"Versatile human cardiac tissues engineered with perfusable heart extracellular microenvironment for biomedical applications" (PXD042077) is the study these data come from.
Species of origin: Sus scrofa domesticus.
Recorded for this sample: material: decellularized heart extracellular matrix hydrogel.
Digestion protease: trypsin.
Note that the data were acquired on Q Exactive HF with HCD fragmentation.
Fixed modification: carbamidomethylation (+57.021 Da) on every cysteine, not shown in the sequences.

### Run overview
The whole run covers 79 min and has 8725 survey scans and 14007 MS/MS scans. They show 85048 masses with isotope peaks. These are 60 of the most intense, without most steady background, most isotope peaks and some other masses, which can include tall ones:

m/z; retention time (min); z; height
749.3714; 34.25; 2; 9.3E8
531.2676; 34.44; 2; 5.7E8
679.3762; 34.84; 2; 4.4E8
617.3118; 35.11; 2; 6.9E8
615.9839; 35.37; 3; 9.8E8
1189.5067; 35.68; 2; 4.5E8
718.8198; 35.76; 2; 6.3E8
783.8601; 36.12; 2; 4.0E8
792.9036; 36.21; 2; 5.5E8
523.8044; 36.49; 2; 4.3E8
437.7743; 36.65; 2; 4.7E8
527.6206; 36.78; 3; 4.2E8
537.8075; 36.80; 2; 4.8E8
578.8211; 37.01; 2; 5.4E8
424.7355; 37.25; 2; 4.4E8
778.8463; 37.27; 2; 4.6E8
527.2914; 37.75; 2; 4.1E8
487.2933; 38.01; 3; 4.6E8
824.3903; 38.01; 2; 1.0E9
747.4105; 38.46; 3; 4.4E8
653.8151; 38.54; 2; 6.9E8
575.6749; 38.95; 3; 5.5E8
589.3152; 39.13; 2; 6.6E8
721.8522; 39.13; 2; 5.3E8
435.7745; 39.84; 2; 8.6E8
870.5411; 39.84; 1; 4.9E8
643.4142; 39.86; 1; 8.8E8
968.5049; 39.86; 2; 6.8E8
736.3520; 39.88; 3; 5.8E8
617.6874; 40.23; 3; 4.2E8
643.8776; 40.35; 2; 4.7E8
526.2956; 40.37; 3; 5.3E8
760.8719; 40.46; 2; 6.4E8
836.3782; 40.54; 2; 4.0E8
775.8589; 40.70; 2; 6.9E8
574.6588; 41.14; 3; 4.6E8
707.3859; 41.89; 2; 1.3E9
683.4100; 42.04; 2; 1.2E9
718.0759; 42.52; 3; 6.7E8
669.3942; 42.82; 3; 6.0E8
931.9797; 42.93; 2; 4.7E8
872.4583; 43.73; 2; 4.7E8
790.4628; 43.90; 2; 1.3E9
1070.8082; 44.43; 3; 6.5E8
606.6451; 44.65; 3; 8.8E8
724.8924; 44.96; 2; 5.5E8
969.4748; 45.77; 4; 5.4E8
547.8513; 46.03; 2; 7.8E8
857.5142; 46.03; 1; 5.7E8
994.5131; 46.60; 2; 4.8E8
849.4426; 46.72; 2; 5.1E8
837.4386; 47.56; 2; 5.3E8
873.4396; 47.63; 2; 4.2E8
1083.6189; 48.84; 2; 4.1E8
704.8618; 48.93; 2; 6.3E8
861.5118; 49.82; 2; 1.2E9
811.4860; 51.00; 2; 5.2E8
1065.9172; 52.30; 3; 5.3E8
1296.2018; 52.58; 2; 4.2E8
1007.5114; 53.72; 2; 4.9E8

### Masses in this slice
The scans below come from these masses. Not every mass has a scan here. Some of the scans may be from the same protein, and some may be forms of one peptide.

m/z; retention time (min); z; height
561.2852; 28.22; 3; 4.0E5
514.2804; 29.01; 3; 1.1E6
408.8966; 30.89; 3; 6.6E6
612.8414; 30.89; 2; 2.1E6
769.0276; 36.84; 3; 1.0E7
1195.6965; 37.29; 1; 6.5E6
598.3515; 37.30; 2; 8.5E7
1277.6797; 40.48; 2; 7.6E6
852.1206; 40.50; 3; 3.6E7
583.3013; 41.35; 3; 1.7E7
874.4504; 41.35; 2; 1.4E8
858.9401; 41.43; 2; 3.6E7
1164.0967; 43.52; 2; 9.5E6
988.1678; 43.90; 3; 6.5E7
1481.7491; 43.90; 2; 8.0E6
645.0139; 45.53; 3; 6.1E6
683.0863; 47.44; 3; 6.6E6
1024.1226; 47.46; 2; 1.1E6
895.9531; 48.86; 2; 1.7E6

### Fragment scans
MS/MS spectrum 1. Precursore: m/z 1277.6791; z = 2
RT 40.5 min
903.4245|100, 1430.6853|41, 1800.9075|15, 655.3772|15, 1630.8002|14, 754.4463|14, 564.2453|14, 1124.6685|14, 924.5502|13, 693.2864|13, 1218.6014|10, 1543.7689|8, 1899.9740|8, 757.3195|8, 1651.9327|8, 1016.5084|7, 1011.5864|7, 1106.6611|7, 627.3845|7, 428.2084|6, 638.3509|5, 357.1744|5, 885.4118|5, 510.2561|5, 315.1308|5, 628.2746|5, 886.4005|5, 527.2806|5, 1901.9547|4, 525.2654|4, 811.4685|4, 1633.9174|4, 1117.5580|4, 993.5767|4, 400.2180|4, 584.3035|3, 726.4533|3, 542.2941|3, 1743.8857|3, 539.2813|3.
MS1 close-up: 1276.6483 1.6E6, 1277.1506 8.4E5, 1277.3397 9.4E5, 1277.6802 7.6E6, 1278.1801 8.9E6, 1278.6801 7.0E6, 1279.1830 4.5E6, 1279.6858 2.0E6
Top candidate: VKAENIVGLSLPDTTIPIECQEK, confident, 99%
Protein: Titin (A0A8D0P1X1)
Ion assignments:
903.4245|100 "y7", 1430.6853|41 "y12", 1800.9075|15 "y16", 655.3772|15 "b6", 1630.8002|14 "y14", 754.4463|14 "b7", 564.2453|14 "y4", 1124.6685|14 "b11", 924.5502|13 "b9", 693.2864|13 "y5", 1218.6014|10 "y10", 1543.7689|8 "y13", 1899.9740|8 "y17", 757.3195|8 "internal-PIECQE", 1651.9327|8 "b16", 1016.5084|7 "y8", 1011.5864|7 "b10", 1106.6611|7 "b11-H2O", 627.3845|7 "a6", 428.2084|6 "n/a", 638.3509|5 "b6-NH3", 357.1744|5 "internal-ENI", 885.4118|5 "y7-H2O", 510.2561|5 "n/a", 315.1308|5 "internal-AEN", 628.2746|5 "internal-PIECQ", 886.4005|5 "y7-NH3", 527.2806|5 "n/a", 1901.9547|4 "n/a", 525.2654|4 "b5-NH3", 811.4685|4 "b8", 1633.9174|4 "b16-H2O", 1117.5580|4 "y9", 993.5767|4 "b10-H2O", 400.2180|4 "n/a", 584.3035|3 "n/a", 726.4533|3 "a7", 542.2941|3 "b5", 1743.8857|3 "y15", 539.2813|3 "n/a".

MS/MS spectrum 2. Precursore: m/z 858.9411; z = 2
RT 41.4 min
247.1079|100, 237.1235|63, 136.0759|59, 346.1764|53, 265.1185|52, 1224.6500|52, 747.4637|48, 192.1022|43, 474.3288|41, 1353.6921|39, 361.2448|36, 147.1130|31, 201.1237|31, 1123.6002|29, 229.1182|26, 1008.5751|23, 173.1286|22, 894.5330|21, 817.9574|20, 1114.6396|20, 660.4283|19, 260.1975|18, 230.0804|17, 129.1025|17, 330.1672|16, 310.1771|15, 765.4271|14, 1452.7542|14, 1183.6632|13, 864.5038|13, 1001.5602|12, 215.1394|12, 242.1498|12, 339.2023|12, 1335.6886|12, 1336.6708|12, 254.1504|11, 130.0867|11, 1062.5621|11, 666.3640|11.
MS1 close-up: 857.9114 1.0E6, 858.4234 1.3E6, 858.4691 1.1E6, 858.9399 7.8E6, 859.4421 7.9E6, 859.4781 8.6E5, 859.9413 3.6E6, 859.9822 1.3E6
Top candidate: YTVETDNFSSVLTIK, confident, 99%
Protein: Titin (A0A8D0P1X1)
Ion assignments:
247.1079|100 "b2-H2O", 237.1235|63 "a2", 136.0759|59 "imm(Y)", 346.1764|53 "b3-H2O", 265.1185|52 "b2", 1224.6500|52 "y11", 747.4637|48 "y7", 192.1022|43 "n/a", 474.3288|41 "y4", 1353.6921|39 "y12", 361.2448|36 "y3", 147.1130|31 "y1", 201.1237|31 "internal-TV", 1123.6002|29 "y10", 229.1182|26 "internal-VE", 1008.5751|23 "y9", 173.1286|22 "internal-TV-CO", 894.5330|21 "y8", 817.9574|20 "n/a", 1114.6396|20 "n/a", 660.4283|19 "y6", 260.1975|18 "y2", 230.0804|17 "n/a", 129.1025|17 "y1-H2O", 330.1672|16 "internal-TVE", 310.1771|15 "n/a", 765.4271|14 "n/a", 1452.7542|14 "y13", 1183.6632|13 "n/a", 864.5038|13 "n/a", 1001.5602|12 "n/a", 215.1394|12 "internal-LT", 242.1498|12 "n/a", 339.2023|12 "n/a", 1335.6886|12 "y12-H2O", 1336.6708|12 "y12-NH3", 254.1504|11 "n/a", 130.0867|11 "y1-NH3", 1062.5621|11 "n/a", 666.3640|11 "n/a".

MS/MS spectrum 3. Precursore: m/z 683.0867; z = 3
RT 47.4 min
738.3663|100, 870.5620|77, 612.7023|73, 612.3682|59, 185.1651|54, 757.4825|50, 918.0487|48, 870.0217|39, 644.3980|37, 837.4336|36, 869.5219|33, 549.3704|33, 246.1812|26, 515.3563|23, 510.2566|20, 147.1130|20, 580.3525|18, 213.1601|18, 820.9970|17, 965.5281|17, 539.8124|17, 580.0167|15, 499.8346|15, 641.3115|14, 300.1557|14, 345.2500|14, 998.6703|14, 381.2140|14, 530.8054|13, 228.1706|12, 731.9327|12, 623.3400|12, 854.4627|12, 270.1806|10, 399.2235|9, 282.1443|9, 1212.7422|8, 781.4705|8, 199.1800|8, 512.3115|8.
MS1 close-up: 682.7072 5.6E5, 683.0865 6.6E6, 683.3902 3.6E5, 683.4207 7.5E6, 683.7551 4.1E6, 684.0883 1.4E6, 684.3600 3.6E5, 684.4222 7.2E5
Top candidate: LVPPSVELDVKLIEGLVVK, confident, 99%
Protein: Titin (A0A8D0P1X1)
Ion assignments:
738.3663|100 "n/a", 870.5620|77 "y8", 612.7023|73 "y17+++ M+1", 612.3682|59 "y17+++", 185.1651|54 "a2", 757.4825|50 "y7", 918.0487|48 "y17++", 870.0217|39 "y16++ M+1", 644.3980|37 "y6", 837.4336|36 "n/a", 869.5219|33 "y16++", 549.3704|33 "y10++", 246.1812|26 "y2", 515.3563|23 "y5", 510.2566|20 "internal-PPSVE", 147.1130|20 "y1", 580.3525|18 "y16+++ M+1", 213.1601|18 "b2", 820.9970|17 "y15++", 965.5281|17 "n/a", 539.8124|17 "n/a", 580.0167|15 "y16+++", 499.8346|15 "y9++", 641.3115|14 "internal-PSVELD", 300.1557|14 "internal-IEG", 345.2500|14 "y3", 998.6703|14 "y9", 381.2140|14 "internal-VPPS", 530.8054|13 "n/a", 228.1706|12 "y2-H2O", 731.9327|12 "n/a", 623.3400|12 "internal-PPSVEL", 854.4627|12 "n/a", 270.1806|10 "internal-GLV", 399.2235|9 "internal-EGLV", 282.1443|9 "internal-PPS", 1212.7422|8 "n/a", 781.4705|8 "n/a", 199.1800|8 "n/a", 512.3115|8 "n/a".

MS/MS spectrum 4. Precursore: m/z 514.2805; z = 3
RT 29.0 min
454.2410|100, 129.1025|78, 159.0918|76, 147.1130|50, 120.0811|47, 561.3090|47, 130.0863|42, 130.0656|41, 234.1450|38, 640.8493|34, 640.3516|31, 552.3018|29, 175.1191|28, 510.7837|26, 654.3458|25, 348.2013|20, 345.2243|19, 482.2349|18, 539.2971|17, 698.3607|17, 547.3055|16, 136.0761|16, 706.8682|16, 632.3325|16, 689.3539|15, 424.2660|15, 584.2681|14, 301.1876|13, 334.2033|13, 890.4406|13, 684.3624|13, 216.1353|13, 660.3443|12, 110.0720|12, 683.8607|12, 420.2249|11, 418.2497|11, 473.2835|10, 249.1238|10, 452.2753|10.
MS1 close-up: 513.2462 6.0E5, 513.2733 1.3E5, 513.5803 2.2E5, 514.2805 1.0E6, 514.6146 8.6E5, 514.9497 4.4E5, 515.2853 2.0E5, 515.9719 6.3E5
Top candidate: VRGRPEPDITWSK, confident, 99%
Protein: Titin (A0A8D0P1X1)
Ion assignments:
454.2410|100 "b8++", 129.1025|78 "y1-H2O", 159.0918|76 "imm(W)", 147.1130|50 "y1", 120.0811|47 "b2-NH3++", 561.3090|47 "b10++", 130.0863|42 "y1-NH3", 130.0656|41 "n/a", 234.1450|38 "y2", 640.8493|34 "n/a", 640.3516|31 "n/a", 552.3018|29 "b10-H2O++", 175.1191|28 "n/a", 510.7837|26 "b9++", 654.3458|25 "b11++", 348.2013|20 "b6++", 345.2243|19 "n/a", 482.2349|18 "n/a", 539.2971|17 "n/a", 698.3607|17 "n/a", 547.3055|16 "n/a", 136.0761|16 "n/a", 706.8682|16 "n/a", 632.3325|16 "n/a", 689.3539|15 "b12-NH3++", 424.2660|15 "n/a", 584.2681|14 "n/a", 301.1876|13 "n/a", 334.2033|13 "n/a", 890.4406|13 "b8-NH3", 684.3624|13 "n/a", 216.1353|13 "y2-H2O", 660.3443|12 "n/a", 110.0720|12 "n/a", 683.8607|12 "n/a", 420.2249|11 "y3", 418.2497|11 "n/a", 473.2835|10 "n/a", 249.1238|10 "n/a", 452.2753|10 "b4-NH3".

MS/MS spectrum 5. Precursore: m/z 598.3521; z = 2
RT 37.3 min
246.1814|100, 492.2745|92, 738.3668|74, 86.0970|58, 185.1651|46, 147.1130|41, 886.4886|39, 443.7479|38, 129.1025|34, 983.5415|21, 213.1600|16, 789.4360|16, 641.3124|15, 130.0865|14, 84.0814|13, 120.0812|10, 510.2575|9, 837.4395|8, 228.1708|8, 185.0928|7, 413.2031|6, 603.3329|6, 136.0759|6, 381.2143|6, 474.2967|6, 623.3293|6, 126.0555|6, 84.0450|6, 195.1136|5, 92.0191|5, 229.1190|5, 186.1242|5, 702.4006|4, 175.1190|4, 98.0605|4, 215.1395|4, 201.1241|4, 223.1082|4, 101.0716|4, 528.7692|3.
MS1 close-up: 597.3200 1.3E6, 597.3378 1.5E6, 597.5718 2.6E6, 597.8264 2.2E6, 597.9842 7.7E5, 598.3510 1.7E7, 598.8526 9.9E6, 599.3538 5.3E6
Relative to scan 3, this peptide measures about 851.55 Da lighter. Recurring here: scan 3's b2, y1 and y2. Shifted by that mass, divided by the ion's charge: that scan's y16++ to 443.7479 (y8++ here), y17++ to 492.2745 (y9++ here).
Top candidate: LVPPSVELDVK, confident, 99%
Protein: Titin (A0A8D0P1X1)
Ion assignments:
246.1814|100 "y2", 492.2745|92 "y9++", 738.3668|74 "n/a", 86.0970|58 "imm(L/I)", 185.1651|46 "a2", 147.1130|41 "y1", 886.4886|39 "y8", 443.7479|38 "y8++", 129.1025|34 "y1-H2O", 983.5415|21 "y9", 213.1600|16 "b2", 789.4360|16 "y7", 641.3124|15 "internal-PSVELD", 130.0865|14 "y1-NH3", 84.0814|13 "imm(K-NH3)", 120.0812|10 "n/a", 510.2575|9 "internal-PPSVE", 837.4395|8 "n/a", 228.1708|8 "y2-H2O", 185.0928|7 "internal-PS", 413.2031|6 "internal-PSVE", 603.3329|6 "y5", 136.0759|6 "n/a", 381.2143|6 "internal-VPPS", 474.2967|6 "y4", 623.3293|6 "n/a", 126.0555|6 "n/a", 84.0450|6 "imm(E-H2O)", 195.1136|5 "internal-PP", 92.0191|5 "n/a", 229.1190|5 "internal-VE", 186.1242|5 "n/a", 702.4006|4 "y6", 175.1190|4 "n/a", 98.0605|4 "n/a", 215.1395|4 "n/a", 201.1241|4 "internal-VE-CO", 223.1082|4 "n/a", 101.0716|4 "n/a", 528.7692|3 "n/a".

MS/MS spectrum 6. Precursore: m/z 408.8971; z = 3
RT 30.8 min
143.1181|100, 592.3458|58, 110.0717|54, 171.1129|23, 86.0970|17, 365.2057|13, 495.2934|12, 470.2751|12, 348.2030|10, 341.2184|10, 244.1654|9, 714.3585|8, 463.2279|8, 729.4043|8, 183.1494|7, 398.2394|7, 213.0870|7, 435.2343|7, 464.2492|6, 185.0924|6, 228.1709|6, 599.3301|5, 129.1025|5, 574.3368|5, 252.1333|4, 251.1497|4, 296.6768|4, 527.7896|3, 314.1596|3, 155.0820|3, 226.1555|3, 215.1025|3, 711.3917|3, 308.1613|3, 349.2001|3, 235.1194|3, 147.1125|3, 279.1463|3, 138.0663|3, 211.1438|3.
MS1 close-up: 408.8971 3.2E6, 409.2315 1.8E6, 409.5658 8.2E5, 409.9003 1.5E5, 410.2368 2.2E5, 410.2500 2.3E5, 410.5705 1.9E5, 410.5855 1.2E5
Top candidate: AVDPLHPPGPPK, confident, 99%
Protein: Titin (A0A8D0P1X1)
Ion assignments:
143.1181|100 "a2", 592.3458|58 "y6", 110.0717|54 "imm(H)", 171.1129|23 "b2", 86.0970|17 "imm(L/I)", 365.2057|13 "y7++", 495.2934|12 "y5", 470.2751|12 "y9++", 348.2030|10 "internal-PLH", 341.2184|10 "y3", 244.1654|9 "y2", 714.3585|8 "n/a", 463.2279|8 "internal-DPLH", 729.4043|8 "y7", 183.1494|7 "internal-PL-CO", 398.2394|7 "y4", 213.0870|7 "internal-DP", 435.2343|7 "n/a", 464.2492|6 "n/a", 185.0924|6 "internal-DP-CO", 228.1709|6 "n/a", 599.3301|5 "internal-PLHPPG", 129.1025|5 "y1-H2O", 574.3368|5 "n/a", 252.1333|4 "internal-PPG", 251.1497|4 "internal-LH", 296.6768|4 "y6++", 527.7896|3 "y10++", 314.1596|3 "n/a", 155.0820|3 "internal-PG", 226.1555|3 "y2-H2O", 215.1025|3 "internal-VD", 711.3917|3 "n/a", 308.1613|3 "n/a", 349.2001|3 "n/a", 235.1194|3 "internal-HP", 147.1125|3 "y1", 279.1463|3 "n/a", 138.0663|3 "n/a", 211.1438|3 "internal-PL".

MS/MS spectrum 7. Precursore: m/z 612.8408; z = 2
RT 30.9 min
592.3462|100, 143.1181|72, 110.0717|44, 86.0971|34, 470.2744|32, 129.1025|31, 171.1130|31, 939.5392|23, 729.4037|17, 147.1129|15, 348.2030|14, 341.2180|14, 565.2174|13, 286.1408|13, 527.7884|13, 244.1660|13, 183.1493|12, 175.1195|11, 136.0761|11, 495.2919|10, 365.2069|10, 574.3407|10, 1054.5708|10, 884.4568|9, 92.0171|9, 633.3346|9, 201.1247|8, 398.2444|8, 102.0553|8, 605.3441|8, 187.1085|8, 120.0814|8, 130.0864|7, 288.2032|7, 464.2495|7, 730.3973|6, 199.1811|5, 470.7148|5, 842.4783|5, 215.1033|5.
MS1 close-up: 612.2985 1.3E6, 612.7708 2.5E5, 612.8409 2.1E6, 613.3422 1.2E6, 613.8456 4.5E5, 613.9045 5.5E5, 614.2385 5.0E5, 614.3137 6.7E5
Same neutral mass as scan 6, in a different charge state and at about the same time. Shared peaks include scan 6's y3, y4, y5, y6, y7, y7++, y9++ and y10++.
Top candidate: AVDPLHPPGPPK, confident, 99%
Protein: Titin (A0A8D0P1X1)
Ion assignments:
592.3462|100 "y6", 143.1181|72 "a2", 110.0717|44 "imm(H)", 86.0971|34 "imm(L/I)", 470.2744|32 "y9++", 129.1025|31 "y1-H2O", 171.1130|31 "b2", 939.5392|23 "y9", 729.4037|17 "y7", 147.1129|15 "y1", 348.2030|14 "internal-PLH", 341.2180|14 "y3", 565.2174|13 "n/a", 286.1408|13 "b3", 527.7884|13 "y10++", 244.1660|13 "y2", 183.1493|12 "n/a", 175.1195|11 "n/a", 136.0761|11 "n/a", 495.2919|10 "y5", 365.2069|10 "y7++", 574.3407|10 "n/a", 1054.5708|10 "y10", 884.4568|9 "b9", 92.0171|9 "n/a", 633.3346|9 "b6", 201.1247|8 "n/a", 398.2444|8 "y4", 102.0553|8 "n/a", 605.3441|8 "a6", 187.1085|8 "internal-VD-CO", 120.0814|8 "n/a", 130.0864|7 "y1-NH3", 288.2032|7 "n/a", 464.2495|7 "n/a", 730.3973|6 "b7", 199.1811|5 "n/a", 470.7148|5 "n/a", 842.4783|5 "y8", 215.1033|5 "internal-VD".

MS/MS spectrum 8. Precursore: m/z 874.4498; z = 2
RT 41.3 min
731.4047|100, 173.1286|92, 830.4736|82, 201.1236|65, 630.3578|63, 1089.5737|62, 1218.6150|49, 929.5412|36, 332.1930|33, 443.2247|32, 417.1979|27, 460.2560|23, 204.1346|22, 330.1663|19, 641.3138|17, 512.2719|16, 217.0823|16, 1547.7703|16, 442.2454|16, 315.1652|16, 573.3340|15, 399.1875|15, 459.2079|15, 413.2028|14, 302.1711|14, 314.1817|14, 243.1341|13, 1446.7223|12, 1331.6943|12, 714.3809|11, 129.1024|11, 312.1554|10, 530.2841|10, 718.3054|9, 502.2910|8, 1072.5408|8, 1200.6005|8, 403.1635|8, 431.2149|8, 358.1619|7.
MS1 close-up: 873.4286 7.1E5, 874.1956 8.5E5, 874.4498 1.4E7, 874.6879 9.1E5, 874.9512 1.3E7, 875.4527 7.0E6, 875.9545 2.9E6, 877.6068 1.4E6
Top candidate: TVTDLECVVTGLQQGK, confident, 99%
Protein: Titin (A0A8D0P1X1)
Ion assignments:
731.4047|100 "y7", 173.1286|92 "a2", 830.4736|82 "y8", 201.1236|65 "b2", 630.3578|63 "y6", 1089.5737|62 "y10", 1218.6150|49 "y11", 929.5412|36 "y9", 332.1930|33 "y3", 443.2247|32 "y4-NH3", 417.1979|27 "b4", 460.2560|23 "y4", 204.1346|22 "y2", 330.1663|19 "internal-TDL", 641.3138|17 "b6-H2O", 512.2719|16 "b5-H2O", 217.0823|16 "internal-TD", 1547.7703|16 "y14", 442.2454|16 "n/a", 315.1652|16 "y3-NH3", 573.3340|15 "y5", 399.1875|15 "b4-H2O", 459.2079|15 "internal-TDLE", 413.2028|14 "n/a", 302.1711|14 "b3", 314.1817|14 "y3-H2O", 243.1341|13 "internal-LE", 1446.7223|12 "y13", 1331.6943|12 "y12", 714.3809|11 "y7-NH3", 129.1024|11 "y1-H2O", 312.1554|10 "internal-TDL-H2O", 530.2841|10 "b5", 718.3054|9 "n/a", 502.2910|8 "a5", 1072.5408|8 "y10-NH3", 1200.6005|8 "y11-H2O", 403.1635|8 "internal-LEC", 431.2149|8 "n/a", 358.1619|7 "internal-DLE".

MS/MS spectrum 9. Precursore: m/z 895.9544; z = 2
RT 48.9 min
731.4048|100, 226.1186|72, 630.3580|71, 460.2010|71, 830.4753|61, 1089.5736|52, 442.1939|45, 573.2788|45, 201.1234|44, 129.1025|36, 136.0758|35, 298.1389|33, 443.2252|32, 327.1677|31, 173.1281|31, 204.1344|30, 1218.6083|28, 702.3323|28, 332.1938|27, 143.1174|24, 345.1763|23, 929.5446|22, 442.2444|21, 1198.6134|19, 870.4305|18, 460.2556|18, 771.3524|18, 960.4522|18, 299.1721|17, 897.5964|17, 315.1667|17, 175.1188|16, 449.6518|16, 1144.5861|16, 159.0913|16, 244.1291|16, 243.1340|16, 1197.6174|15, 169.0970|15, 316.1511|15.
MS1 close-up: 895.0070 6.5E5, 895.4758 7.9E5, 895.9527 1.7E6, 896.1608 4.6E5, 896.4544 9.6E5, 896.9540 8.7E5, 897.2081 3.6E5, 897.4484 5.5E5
Compared with scan 8, this peptide measures about 43.01 Da heavier. Recurring here: scan 8's y3, y4, y6, y7, y8, y9, y10 and y11. Moved by the same mass: that scan's b2 to 244.1291, b3 to 345.1763, b4 to 460.2010.
Top candidate: [+43.0058]-TVTDLECVVTGLQQGK, probable, 90%
Protein: Titin (A0A8D0P1X1)
Ion assignments:
731.4048|100 "y7", 226.1186|72 "b2-H2O", 630.3580|71 "y6", 460.2010|71 "b4", 830.4753|61 "y8", 1089.5736|52 "y10", 442.1939|45 "b4-H2O", 573.2788|45 "n/a", 201.1234|44 "internal-VT", 129.1025|36 "y1-H2O", 136.0758|35 "n/a", 298.1389|33 "internal-VTD-H2O", 443.2252|32 "y4-NH3", 327.1677|31 "b3-H2O", 173.1281|31 "internal-VT-CO", 204.1344|30 "y2", 1218.6083|28 "y11", 702.3323|28 "b6", 332.1938|27 "y3", 143.1174|24 "n/a", 345.1763|23 "b3", 929.5446|22 "y9", 442.2444|21 "y4-H2O", 1198.6134|19 "n/a", 870.4305|18 "n/a", 460.2556|18 "y4", 771.3524|18 "n/a", 960.4522|18 "n/a", 299.1721|17 "internal-GLQ", 897.5964|17 "n/a", 315.1667|17 "y3-NH3", 175.1188|16 "n/a", 449.6518|16 "n/a", 1144.5861|16 "n/a", 159.0913|16 "n/a", 244.1291|16 "b2", 243.1340|16 "internal-LE", 1197.6174|15 "n/a", 169.0970|15 "n/a", 316.1511|15 "internal-VTD".

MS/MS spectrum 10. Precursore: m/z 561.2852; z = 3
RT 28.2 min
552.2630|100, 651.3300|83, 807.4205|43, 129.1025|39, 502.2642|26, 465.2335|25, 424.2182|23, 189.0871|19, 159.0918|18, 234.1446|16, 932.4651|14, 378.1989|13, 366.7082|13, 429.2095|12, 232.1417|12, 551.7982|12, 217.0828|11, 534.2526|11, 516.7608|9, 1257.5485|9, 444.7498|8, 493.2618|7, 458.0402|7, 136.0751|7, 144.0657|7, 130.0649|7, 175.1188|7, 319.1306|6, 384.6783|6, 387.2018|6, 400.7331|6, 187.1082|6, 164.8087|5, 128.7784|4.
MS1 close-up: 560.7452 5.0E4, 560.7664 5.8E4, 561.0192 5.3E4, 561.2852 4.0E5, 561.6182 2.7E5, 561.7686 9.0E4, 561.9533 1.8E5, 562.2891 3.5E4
Top candidate: DTKKDTWGVVSSGSSK, confident, 99%
Protein: Titin (A0A8D0P1X1)
Ion assignments:
552.2630|100 "y6", 651.3300|83 "y7", 807.4205|43 "y9", 129.1025|39 "y1-H2O", 502.2642|26 "n/a", 465.2335|25 "y5", 424.2182|23 "n/a", 189.0871|19 "a2", 159.0918|18 "imm(W)", 234.1446|16 "y2", 932.4651|14 "n/a", 378.1989|13 "y4", 366.7082|13 "n/a", 429.2095|12 "b7-H2O++", 232.1417|12 "n/a", 551.7982|12 "n/a", 217.0828|11 "b2", 534.2526|11 "y6-H2O", 516.7608|9 "n/a", 1257.5485|9 "n/a", 444.7498|8 "n/a", 493.2618|7 "n/a", 458.0402|7 "n/a", 136.0751|7 "n/a", 144.0657|7 "n/a", 130.0649|7 "n/a", 175.1188|7 "n/a", 319.1306|6 "n/a", 384.6783|6 "n/a", 387.2018|6 "n/a", 400.7331|6 "n/a", 187.1082|6 "internal-VS", 164.8087|5 "n/a", 128.7784|4 "n/a".

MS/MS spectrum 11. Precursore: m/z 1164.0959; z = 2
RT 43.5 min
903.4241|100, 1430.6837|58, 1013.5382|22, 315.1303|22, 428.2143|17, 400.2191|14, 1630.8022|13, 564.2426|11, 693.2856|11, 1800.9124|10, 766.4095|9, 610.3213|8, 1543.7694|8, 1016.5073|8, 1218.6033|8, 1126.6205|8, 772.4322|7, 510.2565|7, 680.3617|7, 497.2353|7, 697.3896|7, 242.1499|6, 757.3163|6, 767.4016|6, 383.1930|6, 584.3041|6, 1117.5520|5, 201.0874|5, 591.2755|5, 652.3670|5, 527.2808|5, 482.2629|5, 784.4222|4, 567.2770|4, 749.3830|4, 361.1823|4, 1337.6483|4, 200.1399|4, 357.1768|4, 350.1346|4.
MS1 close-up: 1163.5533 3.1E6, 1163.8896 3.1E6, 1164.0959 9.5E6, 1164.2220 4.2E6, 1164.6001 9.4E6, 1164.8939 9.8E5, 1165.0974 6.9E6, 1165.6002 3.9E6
Against scan 1, the neutral mass is about 227.17 Da lighter. The peaks in common include that scan's y7, y8, y9, y10, y12, y13, y14 and y16. Shifted by that mass: scan 1's b5 to 315.1303 (b3 here), b6 to 428.2143 (b4 here), b7 to 527.2808 (b5 here), b8 to 584.3041 (b6 here), b9 to 697.3896 (b7 here).
Top candidate: AENIVGLSLPDTTIPIECQEK, confident, 99%
Protein: Titin (A0A8D0P1X1)
Ion assignments:
903.4241|100 "y7", 1430.6837|58 "y12", 1013.5382|22 "n/a", 315.1303|22 "b3", 428.2143|17 "b4", 400.2191|14 "a4", 1630.8022|13 "y14", 564.2426|11 "y4", 693.2856|11 "y5", 1800.9124|10 "y16", 766.4095|9 "b8-H2O", 610.3213|8 "n/a", 1543.7694|8 "y13", 1016.5073|8 "y8", 1218.6033|8 "y10", 1126.6205|8 "n/a", 772.4322|7 "n/a", 510.2565|7 "b5-NH3", 680.3617|7 "b7-NH3", 497.2353|7 "n/a", 697.3896|7 "b7", 242.1499|6 "n/a", 757.3163|6 "internal-PIECQE", 767.4016|6 "n/a", 383.1930|6 "n/a", 584.3041|6 "b6", 1117.5520|5 "y9", 201.0874|5 "b2", 591.2755|5 "n/a", 652.3670|5 "n/a", 527.2808|5 "b5", 482.2629|5 "n/a", 784.4222|4 "b8", 567.2770|4 "b6-NH3", 749.3830|4 "n/a", 361.1823|4 "n/a", 1337.6483|4 "n/a", 200.1399|4 "n/a", 357.1768|4 "internal-ENI", 350.1346|4 "n/a".

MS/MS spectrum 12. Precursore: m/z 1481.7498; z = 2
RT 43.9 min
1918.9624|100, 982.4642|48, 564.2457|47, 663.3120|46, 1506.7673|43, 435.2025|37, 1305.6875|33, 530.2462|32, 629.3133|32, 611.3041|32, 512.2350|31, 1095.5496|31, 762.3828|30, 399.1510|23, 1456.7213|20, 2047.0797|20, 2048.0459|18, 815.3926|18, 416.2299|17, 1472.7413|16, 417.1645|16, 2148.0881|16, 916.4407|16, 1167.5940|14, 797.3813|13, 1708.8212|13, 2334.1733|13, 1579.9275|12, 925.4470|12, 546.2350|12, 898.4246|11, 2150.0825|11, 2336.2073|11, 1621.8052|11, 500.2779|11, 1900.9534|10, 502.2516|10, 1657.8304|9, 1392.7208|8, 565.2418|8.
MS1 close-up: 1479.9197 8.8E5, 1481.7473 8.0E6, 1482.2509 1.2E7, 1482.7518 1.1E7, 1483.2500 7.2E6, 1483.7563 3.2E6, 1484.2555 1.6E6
Top candidate: ETADLVWTKPLSDGGSPILGYVVECQK, confident, 99%
Protein: Titin (A0A8D0P1X1)
Ion assignments:
1918.9624|100 "y18", 982.4642|48 "y8", 564.2457|47 "y4", 663.3120|46 "y5", 1506.7673|43 "y14", 435.2025|37 "y3", 1305.6875|33 "y11", 530.2462|32 "b5", 629.3133|32 "b6", 611.3041|32 "b6-H2O", 512.2350|31 "b5-H2O", 1095.5496|31 "y9", 762.3828|30 "y6", 399.1510|23 "b4-H2O", 1456.7213|20 "b13", 2047.0797|20 "n/a", 2048.0459|18 "n/a", 815.3926|18 "b7", 416.2299|17 "internal-WTK", 1472.7413|16 "prec-H2O++", 417.1645|16 "b4", 2148.0881|16 "y20", 916.4407|16 "b8", 1167.5940|14 "y21++", 797.3813|13 "b7-H2O", 1708.8212|13 "y16", 2334.1733|13 "y21", 1579.9275|12 "n/a", 925.4470|12 "y7", 546.2350|12 "y4-H2O", 898.4246|11 "b8-H2O", 2150.0825|11 "n/a", 2336.2073|11 "n/a", 1621.8052|11 "y15", 500.2779|11 "n/a", 1900.9534|10 "y18-H2O", 502.2516|10 "a5", 1657.8304|9 "n/a", 1392.7208|8 "y12", 565.2418|8 "n/a".

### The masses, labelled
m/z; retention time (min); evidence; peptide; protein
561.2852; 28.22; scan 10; DTKKDTWGVVSSGSSK; Titin (A0A8D0P1X1)
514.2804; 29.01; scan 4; VRGRPEPDITWSK; Titin (A0A8D0P1X1)
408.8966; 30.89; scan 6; AVDPLHPPGPPK; Titin (A0A8D0P1X1)
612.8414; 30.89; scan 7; AVDPLHPPGPPK; Titin (A0A8D0P1X1)
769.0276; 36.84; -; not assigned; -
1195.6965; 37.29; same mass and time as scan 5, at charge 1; LVPPSVELDVK; Titin (A0A8D0P1X1)
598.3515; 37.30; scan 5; LVPPSVELDVK; Titin (A0A8D0P1X1)
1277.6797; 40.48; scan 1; VKAENIVGLSLPDTTIPIECQEK; Titin (A0A8D0P1X1)
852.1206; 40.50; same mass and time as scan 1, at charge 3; VKAENIVGLSLPDTTIPIECQEK; Titin (A0A8D0P1X1)
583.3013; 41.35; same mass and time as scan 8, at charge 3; TVTDLECVVTGLQQGK; Titin (A0A8D0P1X1)
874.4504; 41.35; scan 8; TVTDLECVVTGLQQGK; Titin (A0A8D0P1X1)
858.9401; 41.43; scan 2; YTVETDNFSSVLTIK; Titin (A0A8D0P1X1)
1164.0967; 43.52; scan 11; AENIVGLSLPDTTIPIECQEK; Titin (A0A8D0P1X1)
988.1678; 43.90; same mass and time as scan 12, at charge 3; ETADLVWTKPLSDGGSPILGYVVECQK; Titin (A0A8D0P1X1)
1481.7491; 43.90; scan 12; ETADLVWTKPLSDGGSPILGYVVECQK; Titin (A0A8D0P1X1)
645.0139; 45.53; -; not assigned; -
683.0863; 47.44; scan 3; LVPPSVELDVKLIEGLVVK; Titin (A0A8D0P1X1)
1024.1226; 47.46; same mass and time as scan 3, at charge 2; LVPPSVELDVKLIEGLVVK; Titin (A0A8D0P1X1)
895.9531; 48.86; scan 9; [+43.0058]-TVTDLECVVTGLQQGK; Titin (A0A8D0P1X1)

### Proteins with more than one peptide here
- Scans 1, 2, 3, 4, 5, 6, 7, 8, 9, 10, 11 and 12: 10 peptides of Titin (A0A8D0P1X1). These scans cover residues 11011-11022, 11069-11084, 11090-11131, 11165-11179, 11253-11268, 11426-11452 and 11540-11552 of its 27034 residues.